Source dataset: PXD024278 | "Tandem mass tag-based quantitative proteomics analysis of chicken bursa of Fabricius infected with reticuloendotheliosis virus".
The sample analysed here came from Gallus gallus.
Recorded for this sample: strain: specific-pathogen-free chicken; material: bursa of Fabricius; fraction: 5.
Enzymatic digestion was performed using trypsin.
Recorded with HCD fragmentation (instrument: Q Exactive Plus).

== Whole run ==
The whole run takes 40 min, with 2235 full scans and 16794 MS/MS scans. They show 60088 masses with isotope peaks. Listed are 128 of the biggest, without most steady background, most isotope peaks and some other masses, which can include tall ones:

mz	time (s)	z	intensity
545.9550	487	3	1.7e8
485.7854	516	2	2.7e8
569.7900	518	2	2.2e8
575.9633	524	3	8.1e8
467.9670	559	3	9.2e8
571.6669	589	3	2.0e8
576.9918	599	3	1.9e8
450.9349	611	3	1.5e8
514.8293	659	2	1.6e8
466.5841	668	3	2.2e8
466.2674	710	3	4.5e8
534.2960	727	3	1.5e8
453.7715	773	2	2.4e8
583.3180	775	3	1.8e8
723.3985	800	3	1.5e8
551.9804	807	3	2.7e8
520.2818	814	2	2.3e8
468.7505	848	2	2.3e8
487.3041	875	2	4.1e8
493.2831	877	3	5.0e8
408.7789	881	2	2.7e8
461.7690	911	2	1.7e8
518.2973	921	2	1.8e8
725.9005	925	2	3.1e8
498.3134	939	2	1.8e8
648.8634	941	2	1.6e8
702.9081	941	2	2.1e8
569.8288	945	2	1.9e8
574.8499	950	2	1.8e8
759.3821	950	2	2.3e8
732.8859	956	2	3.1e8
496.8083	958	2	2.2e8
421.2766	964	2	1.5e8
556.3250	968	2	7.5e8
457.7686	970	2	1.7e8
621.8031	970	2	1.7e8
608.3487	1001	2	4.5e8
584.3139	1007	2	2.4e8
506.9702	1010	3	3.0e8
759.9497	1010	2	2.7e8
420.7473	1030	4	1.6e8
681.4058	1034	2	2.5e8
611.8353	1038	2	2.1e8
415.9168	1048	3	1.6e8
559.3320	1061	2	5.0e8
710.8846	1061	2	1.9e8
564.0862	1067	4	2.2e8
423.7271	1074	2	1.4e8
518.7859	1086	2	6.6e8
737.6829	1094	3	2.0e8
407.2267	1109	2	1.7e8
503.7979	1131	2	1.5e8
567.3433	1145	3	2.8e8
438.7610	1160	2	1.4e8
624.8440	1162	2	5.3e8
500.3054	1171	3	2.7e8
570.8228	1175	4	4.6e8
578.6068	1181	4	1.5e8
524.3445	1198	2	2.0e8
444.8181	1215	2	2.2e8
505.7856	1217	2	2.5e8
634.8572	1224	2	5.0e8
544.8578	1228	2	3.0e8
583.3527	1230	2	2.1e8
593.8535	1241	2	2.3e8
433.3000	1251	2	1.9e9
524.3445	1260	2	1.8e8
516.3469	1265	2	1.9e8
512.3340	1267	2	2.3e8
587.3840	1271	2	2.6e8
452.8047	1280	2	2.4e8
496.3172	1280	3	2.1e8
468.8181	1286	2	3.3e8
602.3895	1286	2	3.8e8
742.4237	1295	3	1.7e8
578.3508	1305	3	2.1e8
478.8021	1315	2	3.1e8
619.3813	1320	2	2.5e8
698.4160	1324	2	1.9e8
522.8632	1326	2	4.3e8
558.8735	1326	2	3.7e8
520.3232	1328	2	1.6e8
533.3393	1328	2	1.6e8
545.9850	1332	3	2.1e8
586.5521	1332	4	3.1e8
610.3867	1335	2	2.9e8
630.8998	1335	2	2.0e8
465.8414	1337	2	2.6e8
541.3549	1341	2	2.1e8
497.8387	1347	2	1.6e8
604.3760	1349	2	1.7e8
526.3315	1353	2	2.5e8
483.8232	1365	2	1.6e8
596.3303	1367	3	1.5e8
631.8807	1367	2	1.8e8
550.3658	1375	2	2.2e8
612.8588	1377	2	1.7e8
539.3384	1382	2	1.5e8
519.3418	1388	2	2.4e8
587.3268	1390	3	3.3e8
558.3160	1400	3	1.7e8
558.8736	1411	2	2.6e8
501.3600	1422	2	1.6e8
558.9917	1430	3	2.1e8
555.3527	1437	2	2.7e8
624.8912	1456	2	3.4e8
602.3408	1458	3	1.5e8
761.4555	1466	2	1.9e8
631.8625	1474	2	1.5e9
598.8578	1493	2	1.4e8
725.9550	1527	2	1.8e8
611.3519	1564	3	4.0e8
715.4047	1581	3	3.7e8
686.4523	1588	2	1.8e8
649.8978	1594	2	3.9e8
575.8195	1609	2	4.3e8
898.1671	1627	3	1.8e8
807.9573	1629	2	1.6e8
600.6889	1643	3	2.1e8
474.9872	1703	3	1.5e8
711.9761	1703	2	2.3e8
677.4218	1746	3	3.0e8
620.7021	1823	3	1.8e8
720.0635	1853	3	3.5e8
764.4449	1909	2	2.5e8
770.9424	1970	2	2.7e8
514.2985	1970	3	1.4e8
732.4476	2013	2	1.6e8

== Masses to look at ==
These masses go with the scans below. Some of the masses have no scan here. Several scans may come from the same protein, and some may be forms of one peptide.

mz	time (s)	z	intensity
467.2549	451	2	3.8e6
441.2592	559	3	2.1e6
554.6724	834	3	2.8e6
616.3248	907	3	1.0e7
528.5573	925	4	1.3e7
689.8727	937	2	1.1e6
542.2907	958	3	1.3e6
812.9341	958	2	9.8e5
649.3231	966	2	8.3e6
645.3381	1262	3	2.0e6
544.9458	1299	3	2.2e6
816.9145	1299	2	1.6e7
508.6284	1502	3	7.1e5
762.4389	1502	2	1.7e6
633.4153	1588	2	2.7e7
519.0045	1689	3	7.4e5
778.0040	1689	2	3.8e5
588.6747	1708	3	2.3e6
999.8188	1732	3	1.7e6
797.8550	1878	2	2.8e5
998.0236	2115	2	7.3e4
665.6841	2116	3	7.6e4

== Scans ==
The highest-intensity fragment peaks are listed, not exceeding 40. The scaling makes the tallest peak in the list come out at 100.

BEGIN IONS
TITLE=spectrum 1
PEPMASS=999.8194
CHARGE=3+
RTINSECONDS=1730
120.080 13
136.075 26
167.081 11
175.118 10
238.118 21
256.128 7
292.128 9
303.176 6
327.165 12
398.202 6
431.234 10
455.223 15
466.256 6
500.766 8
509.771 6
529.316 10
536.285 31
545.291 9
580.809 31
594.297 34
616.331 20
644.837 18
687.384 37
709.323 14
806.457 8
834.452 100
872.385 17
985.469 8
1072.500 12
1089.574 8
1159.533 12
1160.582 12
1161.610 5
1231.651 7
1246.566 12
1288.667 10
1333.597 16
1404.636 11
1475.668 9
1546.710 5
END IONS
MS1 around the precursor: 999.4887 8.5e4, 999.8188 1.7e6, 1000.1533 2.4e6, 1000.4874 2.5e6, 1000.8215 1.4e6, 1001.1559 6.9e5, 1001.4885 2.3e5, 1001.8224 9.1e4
Explained peaks: y1 +R 175.12, y2 +Q 303.18, y3 +Q 431.23, y4 +Y 594.30, y5 +D 709.32, y6 +Y 872.39, y7 +L 985.47, y8 +S 1072.50, y9 +S 1159.53, y10 +S 1246.57, y11 +S 1333.60, y12 +A 1404.64, y13 +A 1475.67, y14 +A 1546.71, b3 +[TMT6plex]-LAD 529.32, b5 +SA 687.38, b6 +F 834.45, b9 +PSA 1089.57, b11 +AA 1231.65, b12 +G 1288.67, a6 806.46, PSA-H2O internal 238.12, PSA internal 256.13, YQ internal 292.13, PSAA internal 327.17, PSAAA internal 398.20, PSAAAG internal 455.22, immonium F 120.08, immonium Y 136.08
Proposed peptides:
1) [TMT6plex]-LADSAFPSAAAGYAAASSSSLYDYQQR 0.99

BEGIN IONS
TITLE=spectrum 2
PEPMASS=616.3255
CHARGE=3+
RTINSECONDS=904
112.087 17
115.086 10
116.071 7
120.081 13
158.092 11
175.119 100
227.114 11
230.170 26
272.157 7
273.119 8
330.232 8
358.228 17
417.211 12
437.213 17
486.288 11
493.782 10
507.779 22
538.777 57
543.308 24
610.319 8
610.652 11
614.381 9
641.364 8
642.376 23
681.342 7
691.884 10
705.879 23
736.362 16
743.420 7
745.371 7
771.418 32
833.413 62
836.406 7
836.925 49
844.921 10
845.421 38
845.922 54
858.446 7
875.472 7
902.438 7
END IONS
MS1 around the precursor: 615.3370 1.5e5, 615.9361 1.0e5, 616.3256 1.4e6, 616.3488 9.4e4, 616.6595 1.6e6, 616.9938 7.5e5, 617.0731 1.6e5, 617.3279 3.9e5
Explained peaks: y1 +R 175.12, y3 +FD 437.21, y6 +GLE 736.36, y7 +P 833.41, y7^2 417.21, y9^2 +SR 538.78, y12^2 +GVE 681.34, y13^2 +Q 745.37, b1 +[TMT6plex]-Q 358.23, b2 +Q 486.29, b3 +G 543.31, b4 +V 642.38, b5 +E 771.42, b6 +S 858.45, b7^2 +R 507.78, b10^2 +PGL 641.36, b11^2 +E 705.88, b13^2 +FD 836.93, y1-NH3 158.09, y2-NH3 273.12, a1 330.23, a4 614.38, a5 743.42, p-H2O^3 610.32, p-NH3^3 610.65, immonium R-NH3 112.09, immonium F 120.08, whole tag 230.17
Proposed peptides:
1) [TMT6plex]-QQGVESRPGLEFDR 0.99

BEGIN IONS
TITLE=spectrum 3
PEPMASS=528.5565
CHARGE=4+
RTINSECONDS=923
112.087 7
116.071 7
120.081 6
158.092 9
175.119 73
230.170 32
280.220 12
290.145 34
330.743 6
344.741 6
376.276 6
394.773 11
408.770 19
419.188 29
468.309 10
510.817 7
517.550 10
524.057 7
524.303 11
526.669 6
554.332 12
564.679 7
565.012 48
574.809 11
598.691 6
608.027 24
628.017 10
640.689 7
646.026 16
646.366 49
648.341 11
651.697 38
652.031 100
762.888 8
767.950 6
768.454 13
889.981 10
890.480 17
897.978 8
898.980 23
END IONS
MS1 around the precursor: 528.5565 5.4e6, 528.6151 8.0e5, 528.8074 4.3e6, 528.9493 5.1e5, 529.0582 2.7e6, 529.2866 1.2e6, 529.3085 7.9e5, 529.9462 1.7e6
Explained peaks: y1 +R 175.12, y2 +D 290.15, y3 +E 419.19, y8^2 574.81, y9^2 +F 648.34, y11^2 +TQ 762.89, b2^2 +[TMT6plex]-K[TMT6plex]T 344.74, b3^2 +Q 408.77, b5^2 +FG 510.82, b6^2 +S 554.33, b8^3 +LK[TMT6plex] 526.67, b9^3 +D 565.01, b10^3 +E 608.03, b11^3 +D 646.37, y1-NH3 158.09, p-H2O^4 524.06, p-NH3^4 524.30, immonium R-NH3 112.09, immonium F 120.08, whole tag 230.17
Proposed peptides:
1) [TMT6plex]-K[TMT6plex]TQFGSLK[TMT6plex]DEDR 0.99

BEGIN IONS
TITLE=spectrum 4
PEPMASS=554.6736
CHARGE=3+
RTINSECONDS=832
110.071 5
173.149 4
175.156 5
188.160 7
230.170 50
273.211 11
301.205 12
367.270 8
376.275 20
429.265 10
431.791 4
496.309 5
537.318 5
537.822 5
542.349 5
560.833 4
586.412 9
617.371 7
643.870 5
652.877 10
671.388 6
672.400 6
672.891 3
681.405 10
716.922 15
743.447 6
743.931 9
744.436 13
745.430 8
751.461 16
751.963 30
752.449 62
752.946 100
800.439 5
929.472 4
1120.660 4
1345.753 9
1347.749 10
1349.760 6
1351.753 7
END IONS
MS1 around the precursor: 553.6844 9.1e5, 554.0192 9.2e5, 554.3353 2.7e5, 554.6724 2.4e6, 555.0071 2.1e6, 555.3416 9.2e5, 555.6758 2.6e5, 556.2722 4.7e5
Explained peaks: y1 +K[TMT6plex] 376.28, y2^2 +K[TMT6plex] 367.27, y3^2 +E 431.79, y4^2 +E 496.31, y5 +E 1120.66, y5^2 560.83, y6^2 +L 617.37, y7^2 +Q 681.41, b1 +[TMT6plex]-A 301.21, b2 +Q 429.27, b3 +L 542.35, b4 +E 671.39, b5 +E 800.44, b6 +E 929.47, b7^2 +K[TMT6plex] 643.87, y7-H2O^2 672.40, y7-NH3^2 672.89, a1 273.21, whole tag 230.17
Proposed peptides:
1) [TMT6plex]-AQLEEEK[TMT6plex]K[TMT6plex] 0.99

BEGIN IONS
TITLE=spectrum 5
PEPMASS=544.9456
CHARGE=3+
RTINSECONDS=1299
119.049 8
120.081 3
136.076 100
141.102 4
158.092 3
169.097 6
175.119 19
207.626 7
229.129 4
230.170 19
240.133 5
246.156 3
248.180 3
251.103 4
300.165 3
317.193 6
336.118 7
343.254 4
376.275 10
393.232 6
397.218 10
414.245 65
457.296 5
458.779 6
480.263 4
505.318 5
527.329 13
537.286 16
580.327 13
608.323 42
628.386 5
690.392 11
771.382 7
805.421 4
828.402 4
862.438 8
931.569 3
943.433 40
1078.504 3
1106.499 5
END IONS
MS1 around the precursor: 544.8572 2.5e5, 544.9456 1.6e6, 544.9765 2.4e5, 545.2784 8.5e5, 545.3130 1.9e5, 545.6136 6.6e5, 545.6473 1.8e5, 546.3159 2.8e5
Explained peaks: y1 +R 175.12, y2 +A 246.16, y3 +A 317.19, y4 +P 414.25, y4^2 207.63, y5 +L 527.33, y6 +Y 690.39, y7 +D 805.42, y8 +G 862.44, b1 +[TMT6plex]-Y 393.23, b2 +S 480.26, b3 +G 537.29, b4 +A 608.32, b5 +Y 771.38, b6 +G 828.40, b7 +D 943.43, b8 +Y 1106.50, y1-NH3 158.09, y2-NH3 229.13, y3-NH3 300.17, y4-NH3 397.22, a4 580.33, a8 1078.50, PA-CO internal 141.10, PA internal 169.10, PAA internal 240.13, YGD internal 336.12, immonium Y 136.08, whole tag 230.17
Proposed peptides:
1) [TMT6plex]-YSGAYGDYLPAAR 0.99

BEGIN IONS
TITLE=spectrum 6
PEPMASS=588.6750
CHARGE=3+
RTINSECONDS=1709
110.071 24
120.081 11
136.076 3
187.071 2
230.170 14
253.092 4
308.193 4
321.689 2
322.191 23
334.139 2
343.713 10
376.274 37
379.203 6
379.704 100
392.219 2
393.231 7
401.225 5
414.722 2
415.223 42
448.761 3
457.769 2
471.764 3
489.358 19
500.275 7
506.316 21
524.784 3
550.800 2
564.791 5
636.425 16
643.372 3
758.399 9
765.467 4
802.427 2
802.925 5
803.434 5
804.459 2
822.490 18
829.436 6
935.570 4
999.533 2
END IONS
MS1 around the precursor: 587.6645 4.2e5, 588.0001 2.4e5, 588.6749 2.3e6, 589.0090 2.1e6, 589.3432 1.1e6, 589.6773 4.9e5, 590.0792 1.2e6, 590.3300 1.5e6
Explained peaks: y1 +K[TMT6plex] 376.27, y2 +I 489.36, y3 +F 636.43, y4 +E 765.47, y5 +G 822.49, y6 +L 935.57, b1 +[TMT6plex]-Y 393.23, b2 +L 506.32, b3 +H 643.37, b3^2 322.19, b4 +D 758.40, b4^2 379.70, b5 +A 829.44, b5^2 415.22, b6^2 +L 471.76, b7 +G 999.53, b7^2 500.28, b8^2 +E 564.79, DA internal 187.07, HD internal 253.09, GEF internal 334.14, immonium H 110.07, immonium F 120.08, immonium Y 136.08, whole tag 230.17
Proposed peptides:
1) [TMT6plex]-YLHDALGEFIK[TMT6plex] 0.99

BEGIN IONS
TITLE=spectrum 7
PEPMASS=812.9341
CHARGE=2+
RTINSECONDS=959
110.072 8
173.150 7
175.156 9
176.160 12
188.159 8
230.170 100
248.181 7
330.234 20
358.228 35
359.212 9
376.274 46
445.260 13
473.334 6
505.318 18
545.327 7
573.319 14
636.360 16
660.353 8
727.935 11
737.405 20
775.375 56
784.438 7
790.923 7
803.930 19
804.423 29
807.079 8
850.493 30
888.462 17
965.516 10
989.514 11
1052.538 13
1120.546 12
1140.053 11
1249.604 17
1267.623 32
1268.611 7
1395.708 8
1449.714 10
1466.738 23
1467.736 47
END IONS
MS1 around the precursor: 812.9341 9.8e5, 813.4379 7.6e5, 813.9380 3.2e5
Explained peaks: y1 +K[TMT6plex] 376.27, y2 +E 505.32, y3 +M 636.36, y4 +T 737.41, y5 +L 850.49, y6 +D 965.52, y7 +S 1052.54, y9 +SQ 1267.62, b1 +[TMT6plex]-Q 358.23, b2 +S 445.26, b3 +Q 573.32, b4 +S 660.35, b5 +D 775.38, b6 +L 888.46, b7 +T 989.51, b8 +M 1120.55, b9 +E 1249.60, a1 330.23, a3 545.33, p-H2O^2 803.93, p-NH3^2 804.42, whole tag 230.17
Proposed peptides:
1) [TMT6plex]-QSQSDLTMEK[TMT6plex] 0.99

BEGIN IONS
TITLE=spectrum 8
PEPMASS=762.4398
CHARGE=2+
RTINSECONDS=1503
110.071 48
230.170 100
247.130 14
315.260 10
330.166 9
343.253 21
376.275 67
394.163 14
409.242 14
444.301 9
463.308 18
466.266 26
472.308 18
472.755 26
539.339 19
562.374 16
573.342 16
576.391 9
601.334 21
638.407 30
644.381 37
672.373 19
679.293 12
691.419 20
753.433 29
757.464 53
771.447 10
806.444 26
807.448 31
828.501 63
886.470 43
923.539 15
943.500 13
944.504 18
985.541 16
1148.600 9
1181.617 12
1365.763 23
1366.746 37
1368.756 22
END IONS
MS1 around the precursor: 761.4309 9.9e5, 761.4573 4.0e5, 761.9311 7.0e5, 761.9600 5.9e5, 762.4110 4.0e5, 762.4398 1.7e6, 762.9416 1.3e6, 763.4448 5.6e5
Explained peaks: y1 +K[TMT6plex] 376.28, y2 +Y 539.34, y3 +V 638.41, y4 +D 753.43, y6 +AV 923.54, y8 +EE 1181.62, b1 +[TMT6plex]-L 343.25, b3 +EE 601.33, b4 +A 672.37, b5 +V 771.45, b6 +D 886.47, b7 +V 985.54, b8 +Y 1148.60, a1 315.26, a2 444.30, a3 573.34, a4 644.38, whole tag 230.17
Proposed peptides:
1) [TMT6plex]-LEEAVDVYK[TMT6plex] 0.99

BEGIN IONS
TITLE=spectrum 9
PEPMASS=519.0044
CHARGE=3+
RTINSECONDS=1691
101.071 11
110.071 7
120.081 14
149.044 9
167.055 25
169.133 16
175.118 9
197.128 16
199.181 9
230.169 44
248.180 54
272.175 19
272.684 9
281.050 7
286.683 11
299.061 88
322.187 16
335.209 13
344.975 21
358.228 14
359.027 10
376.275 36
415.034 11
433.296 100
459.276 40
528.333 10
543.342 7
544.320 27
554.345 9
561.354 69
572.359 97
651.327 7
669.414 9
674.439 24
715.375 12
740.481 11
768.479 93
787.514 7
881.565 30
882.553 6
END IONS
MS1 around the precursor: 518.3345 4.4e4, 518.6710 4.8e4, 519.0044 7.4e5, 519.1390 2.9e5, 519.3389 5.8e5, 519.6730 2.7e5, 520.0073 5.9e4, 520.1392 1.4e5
Explained peaks: y1 +K[TMT6plex] 376.28, y2 +G 433.30, y3 +Q 561.35, y4 +L 674.44, b1 +[TMT6plex]-Q 358.23, b2 +T 459.28, b3 +I 572.36, b4 +P 669.41, b5 +V 768.48, b6 +L 881.57, y3-H2O 543.34, b3-H2O 554.35, a5 740.48, PV-CO internal 169.13, PV internal 197.13, immonium Q 101.07, whole tag 230.17
Proposed peptides:
1) [TMT6plex]-QTIPVLLQGK[TMT6plex] 0.99

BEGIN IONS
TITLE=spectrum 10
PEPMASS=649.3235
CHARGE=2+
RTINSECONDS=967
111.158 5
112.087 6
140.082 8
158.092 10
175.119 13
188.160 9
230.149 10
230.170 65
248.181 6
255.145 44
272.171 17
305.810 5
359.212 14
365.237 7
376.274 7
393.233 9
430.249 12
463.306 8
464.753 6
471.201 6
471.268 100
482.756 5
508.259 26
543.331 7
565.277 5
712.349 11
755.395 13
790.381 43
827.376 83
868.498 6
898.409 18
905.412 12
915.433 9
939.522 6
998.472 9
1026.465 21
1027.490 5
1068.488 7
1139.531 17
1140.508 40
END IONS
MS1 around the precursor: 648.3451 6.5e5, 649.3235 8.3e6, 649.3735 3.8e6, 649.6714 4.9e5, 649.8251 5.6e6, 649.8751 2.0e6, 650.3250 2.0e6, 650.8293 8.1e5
Explained peaks: y1 +R 175.12, y2 +P 272.17, y4 +AQ 471.27, y7 +GFD 790.38, y8 +D 905.41, b1 +[TMT6plex]-Y 393.23, b2 +D 508.26, b3 +G 565.28, b4 +F 712.35, b5 +D 827.38, b6 +A 898.41, b7 +Q 1026.47, y1-NH3 158.09, y2-NH3 255.15, a1 365.24, a7 998.47, immonium R-NH3 112.09, whole tag 230.17
Proposed peptides:
1) [TMT6plex]-YDGFDAQPR 0.99

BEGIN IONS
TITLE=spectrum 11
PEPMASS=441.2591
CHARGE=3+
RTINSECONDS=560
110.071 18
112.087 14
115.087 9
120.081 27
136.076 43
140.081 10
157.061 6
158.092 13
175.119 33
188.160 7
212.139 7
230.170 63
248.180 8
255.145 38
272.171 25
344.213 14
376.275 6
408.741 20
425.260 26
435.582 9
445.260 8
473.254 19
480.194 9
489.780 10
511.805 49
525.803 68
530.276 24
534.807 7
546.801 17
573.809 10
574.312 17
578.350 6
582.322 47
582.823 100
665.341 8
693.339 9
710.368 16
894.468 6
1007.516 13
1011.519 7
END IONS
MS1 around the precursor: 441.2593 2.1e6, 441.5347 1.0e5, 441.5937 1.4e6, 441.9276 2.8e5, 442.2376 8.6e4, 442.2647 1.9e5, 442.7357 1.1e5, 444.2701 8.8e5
Explained peaks: y1 +R 175.12, y2 +P 272.17, y5^2 +GYK[TMT6plex] 425.26, y6^2 +E 489.78, b1 +[TMT6plex]-N 344.21, b2 +E 473.25, b3 +G 530.28, b4 +Y 693.34, b5^2 +K[TMT6plex] 525.80, y1-NH3 158.09, y2-NH3 255.15, a2 445.26, a4 665.34, p-NH3^3 435.58, GYK[TMT6plex] internal 578.35, immonium R-NH3 112.09, immonium Y 136.08, whole tag 230.17
Proposed peptides:
1) [TMT6plex]-NEGYK[TMT6plex]PR 0.99

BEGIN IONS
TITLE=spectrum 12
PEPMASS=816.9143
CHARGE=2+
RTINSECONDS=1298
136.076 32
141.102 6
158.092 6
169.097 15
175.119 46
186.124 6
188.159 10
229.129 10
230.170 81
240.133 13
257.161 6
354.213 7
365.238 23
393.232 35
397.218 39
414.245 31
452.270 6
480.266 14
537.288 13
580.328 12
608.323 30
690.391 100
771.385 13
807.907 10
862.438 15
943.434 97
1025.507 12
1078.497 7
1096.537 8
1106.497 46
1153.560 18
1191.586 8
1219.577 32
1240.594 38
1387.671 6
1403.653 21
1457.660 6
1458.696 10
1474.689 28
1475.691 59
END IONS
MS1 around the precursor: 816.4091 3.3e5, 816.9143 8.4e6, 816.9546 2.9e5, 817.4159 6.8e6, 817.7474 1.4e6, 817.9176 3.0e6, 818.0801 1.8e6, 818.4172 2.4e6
The same neutral mass as scan 5, in a different charge state and at about the same time. Recurring here: that scan's b4, b5, b7, b8, y1, y4, y6 and y8.
Explained peaks: y1 +R 175.12, y4 +PAA 414.25, y6 +YL 690.39, y8 +GD 862.44, y9 +Y 1025.51, y10 +A 1096.54, y11 +G 1153.56, y12 +S 1240.59, b1 +[TMT6plex]-Y 393.23, b2 +S 480.27, b3 +G 537.29, b4 +A 608.32, b5 +Y 771.39, b7 +GD 943.43, b8 +Y 1106.50, b9 +L 1219.58, b11 +PA 1387.67, b12 +A 1458.70, y1-NH3 158.09, y2-NH3 229.13, y4-NH3 397.22, a1 365.24, a2 452.27, a4 580.33, a8 1078.50, a9 1191.59, p-H2O^2 807.91, PA-CO internal 141.10, PA internal 169.10, PAA internal 240.13, immonium Y 136.08, whole tag 230.17
Proposed peptides:
1) [TMT6plex]-YSGAYGDYLPAAR 0.99

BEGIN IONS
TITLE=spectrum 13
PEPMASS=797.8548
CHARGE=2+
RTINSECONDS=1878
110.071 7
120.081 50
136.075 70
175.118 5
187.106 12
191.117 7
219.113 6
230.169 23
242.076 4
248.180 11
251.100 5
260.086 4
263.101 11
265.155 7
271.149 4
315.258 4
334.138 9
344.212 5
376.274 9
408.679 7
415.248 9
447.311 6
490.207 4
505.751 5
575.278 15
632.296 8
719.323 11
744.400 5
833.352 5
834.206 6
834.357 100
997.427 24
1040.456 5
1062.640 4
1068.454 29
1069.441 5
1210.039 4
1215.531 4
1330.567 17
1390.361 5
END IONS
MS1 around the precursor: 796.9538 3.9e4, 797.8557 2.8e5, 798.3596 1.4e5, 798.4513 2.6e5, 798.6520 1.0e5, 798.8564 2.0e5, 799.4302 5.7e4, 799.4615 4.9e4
Explained peaks: y2 +VF 265.16, b1 +[TMT6plex]-N 344.21, b2 +A 415.25, b3 +C[Carbamidomethyl] 575.28, b4 +G 632.30, b5 +S 719.32, b6 +D 834.36, b7 +Y 997.43, b8 +A 1068.45, b9 +F 1215.53, b10 +D 1330.57, a8 1040.46, AF-CO internal 191.12, AF internal 219.11, GSD-H2O internal 242.08, GSD internal 260.09, FD internal 263.10, AFD internal 334.14, immonium F 120.08, immonium Y 136.08, whole tag 230.17
Proposed peptides:
1) [TMT6plex]-NAC[Carbamidomethyl]GSDYAFDVF 0.99

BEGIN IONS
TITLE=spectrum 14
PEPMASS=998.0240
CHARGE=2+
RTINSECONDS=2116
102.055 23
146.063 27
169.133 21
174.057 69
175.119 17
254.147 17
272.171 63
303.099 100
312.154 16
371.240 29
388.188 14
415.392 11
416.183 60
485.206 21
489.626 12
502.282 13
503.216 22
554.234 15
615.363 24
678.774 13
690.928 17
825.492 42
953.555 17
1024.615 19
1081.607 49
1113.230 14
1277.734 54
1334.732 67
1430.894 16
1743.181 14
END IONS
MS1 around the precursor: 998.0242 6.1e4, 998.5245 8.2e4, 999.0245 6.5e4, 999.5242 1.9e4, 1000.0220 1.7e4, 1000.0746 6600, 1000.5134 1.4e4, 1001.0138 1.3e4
Explained peaks: y1 +R 175.12, y2 +P 272.17, y3 +V 371.24, y4 +M 502.28, y5 +L 615.36, y7 +PL 825.49, y8 +Q 953.56, y10 +GA 1081.61, y12 +PV 1277.73, b1 +[Acetyl]-M 174.06, b2 +E 303.10, b3 +I 416.18, b4 +S 503.22, b4-H2O 485.21, a1 146.06, a3 388.19, GPV internal 254.15, immonium E 102.06
Proposed peptides:
1) [Acetyl]-MEISSAGPVGAQPLLMVPR 0.99

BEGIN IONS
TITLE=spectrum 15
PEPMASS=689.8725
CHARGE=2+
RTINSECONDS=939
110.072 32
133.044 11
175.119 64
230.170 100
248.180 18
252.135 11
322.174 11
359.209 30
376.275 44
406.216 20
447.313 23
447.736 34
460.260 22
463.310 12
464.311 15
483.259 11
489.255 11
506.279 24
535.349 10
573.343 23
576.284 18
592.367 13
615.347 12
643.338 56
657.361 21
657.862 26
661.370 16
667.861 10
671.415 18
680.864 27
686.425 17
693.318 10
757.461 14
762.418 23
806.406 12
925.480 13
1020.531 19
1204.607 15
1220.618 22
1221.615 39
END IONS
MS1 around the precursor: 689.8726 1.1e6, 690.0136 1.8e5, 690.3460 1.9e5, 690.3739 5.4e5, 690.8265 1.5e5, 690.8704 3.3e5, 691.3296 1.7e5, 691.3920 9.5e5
Explained peaks: y1 +R 175.12, y7 693.32, y8 +L 806.41, y10 +TI 1020.53, b1 +[TMT6plex]-E 359.21, b2 +T 460.26, b3 +I 573.34, b4 +L 686.43, b5 +A 757.46, b10 1204.61, p-H2O^2 680.86, whole tag 230.17
Proposed peptides:
1) [TMT6plex]-ETILASSGTDR 0.99

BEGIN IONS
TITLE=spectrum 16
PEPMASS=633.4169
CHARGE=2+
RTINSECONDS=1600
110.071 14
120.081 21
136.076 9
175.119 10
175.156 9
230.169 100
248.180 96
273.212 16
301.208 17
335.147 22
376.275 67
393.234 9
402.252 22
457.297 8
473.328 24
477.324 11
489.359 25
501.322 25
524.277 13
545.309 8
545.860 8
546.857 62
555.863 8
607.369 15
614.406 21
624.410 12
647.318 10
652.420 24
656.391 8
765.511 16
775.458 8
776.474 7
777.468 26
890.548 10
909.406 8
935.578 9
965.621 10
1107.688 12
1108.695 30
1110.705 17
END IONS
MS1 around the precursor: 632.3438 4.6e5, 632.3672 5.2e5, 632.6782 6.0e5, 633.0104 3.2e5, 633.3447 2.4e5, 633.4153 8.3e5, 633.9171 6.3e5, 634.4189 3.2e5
Explained peaks: y1 +K[TMT6plex] 376.28, y2 +L 489.36, y3 +Y 652.42, y4 +L 765.51, b3 +[TMT6plex]-SAI 501.32, b4 +L 614.41, b5 +Y 777.47, b6 +L 890.55, a3 473.33, p-H2O^2 624.41, immonium Y 136.08, whole tag 230.17
Proposed peptides:
1) [TMT6plex]-SAILYLK[TMT6plex] 0.55
2) [TMT6plex]-ASILYLK[TMT6plex] 0.10
3) something else 0.35
Two adjacent residues could be the other way round.

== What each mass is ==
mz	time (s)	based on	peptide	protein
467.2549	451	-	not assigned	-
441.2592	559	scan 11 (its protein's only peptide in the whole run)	[TMT6plex]-NEGYK[TMT6plex]PR	TFRC (rests on one peptide)
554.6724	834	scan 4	[TMT6plex]-AQLEEEK[TMT6plex]K[TMT6plex]	NAA15
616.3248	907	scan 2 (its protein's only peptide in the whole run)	[TMT6plex]-QQGVESRPGLEFDR	RNPEP (rests on one peptide)
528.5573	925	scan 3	[TMT6plex]-K[TMT6plex]TQFGSLK[TMT6plex]DEDR	NDUFV1
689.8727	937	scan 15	[TMT6plex]-ETILASSGTDR	RBBP4 (or a close relative)
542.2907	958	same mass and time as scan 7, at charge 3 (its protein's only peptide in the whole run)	[TMT6plex]-QSQSDLTMEK[TMT6plex]	TLK2 (rests on one peptide)
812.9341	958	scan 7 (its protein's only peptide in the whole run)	[TMT6plex]-QSQSDLTMEK[TMT6plex]	TLK2 (rests on one peptide)
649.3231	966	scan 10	[TMT6plex]-YDGFDAQPR	RBM14
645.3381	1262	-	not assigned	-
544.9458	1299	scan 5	[TMT6plex]-YSGAYGDYLPAAR	RBM14
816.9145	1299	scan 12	[TMT6plex]-YSGAYGDYLPAAR	RBM14
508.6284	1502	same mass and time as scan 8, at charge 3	[TMT6plex]-LEEAVDVYK[TMT6plex]	NAA15
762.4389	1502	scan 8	[TMT6plex]-LEEAVDVYK[TMT6plex]	NAA15
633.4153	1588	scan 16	[TMT6plex]-SAILYLK[TMT6plex] (uncertain)	ITGAV, if the peptide is right
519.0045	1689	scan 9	[TMT6plex]-QTIPVLLQGK[TMT6plex]	DDX31
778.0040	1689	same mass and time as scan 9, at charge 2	[TMT6plex]-QTIPVLLQGK[TMT6plex]	DDX31
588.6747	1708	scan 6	[TMT6plex]-YLHDALGEFIK[TMT6plex]	SYNGAP1
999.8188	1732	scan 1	[TMT6plex]-LADSAFPSAAAGYAAASSSSLYDYQQR	RBM14
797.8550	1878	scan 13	[TMT6plex]-NAC[Carbamidomethyl]GSDYAFDVF	NDUFV1
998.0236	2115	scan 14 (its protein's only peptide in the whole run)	[Acetyl]-MEISSAGPVGAQPLLMVPR	AGO3 (rests on one peptide)
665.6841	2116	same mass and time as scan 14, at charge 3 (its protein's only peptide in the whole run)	[Acetyl]-MEISSAGPVGAQPLLMVPR	AGO3 (rests on one peptide)

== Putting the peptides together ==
- Scans 1, 5, 10 and 12: 3 peptides of RNA-binding protein 14 (RBM14, A0A8V0X366). These scans cover residues 221-247, 254-262 and 727-739 of its 748 residues.
- Scans 3 and 13: 2 peptides of NADH dehydrogenase [ubiquinone] flavoprotein 1, mitochondrial (NDUFV1, Q5ZHS2). These scans cover residues 25-36 and 181-192 of its 459 residues.
- Scans 4 and 8: 2 peptides of N-alpha-acetyltransferase 15, NatA auxiliary subunit (NAA15, F1NVR6). These scans cover residues 240-248 and 606-613 of its 865 residues.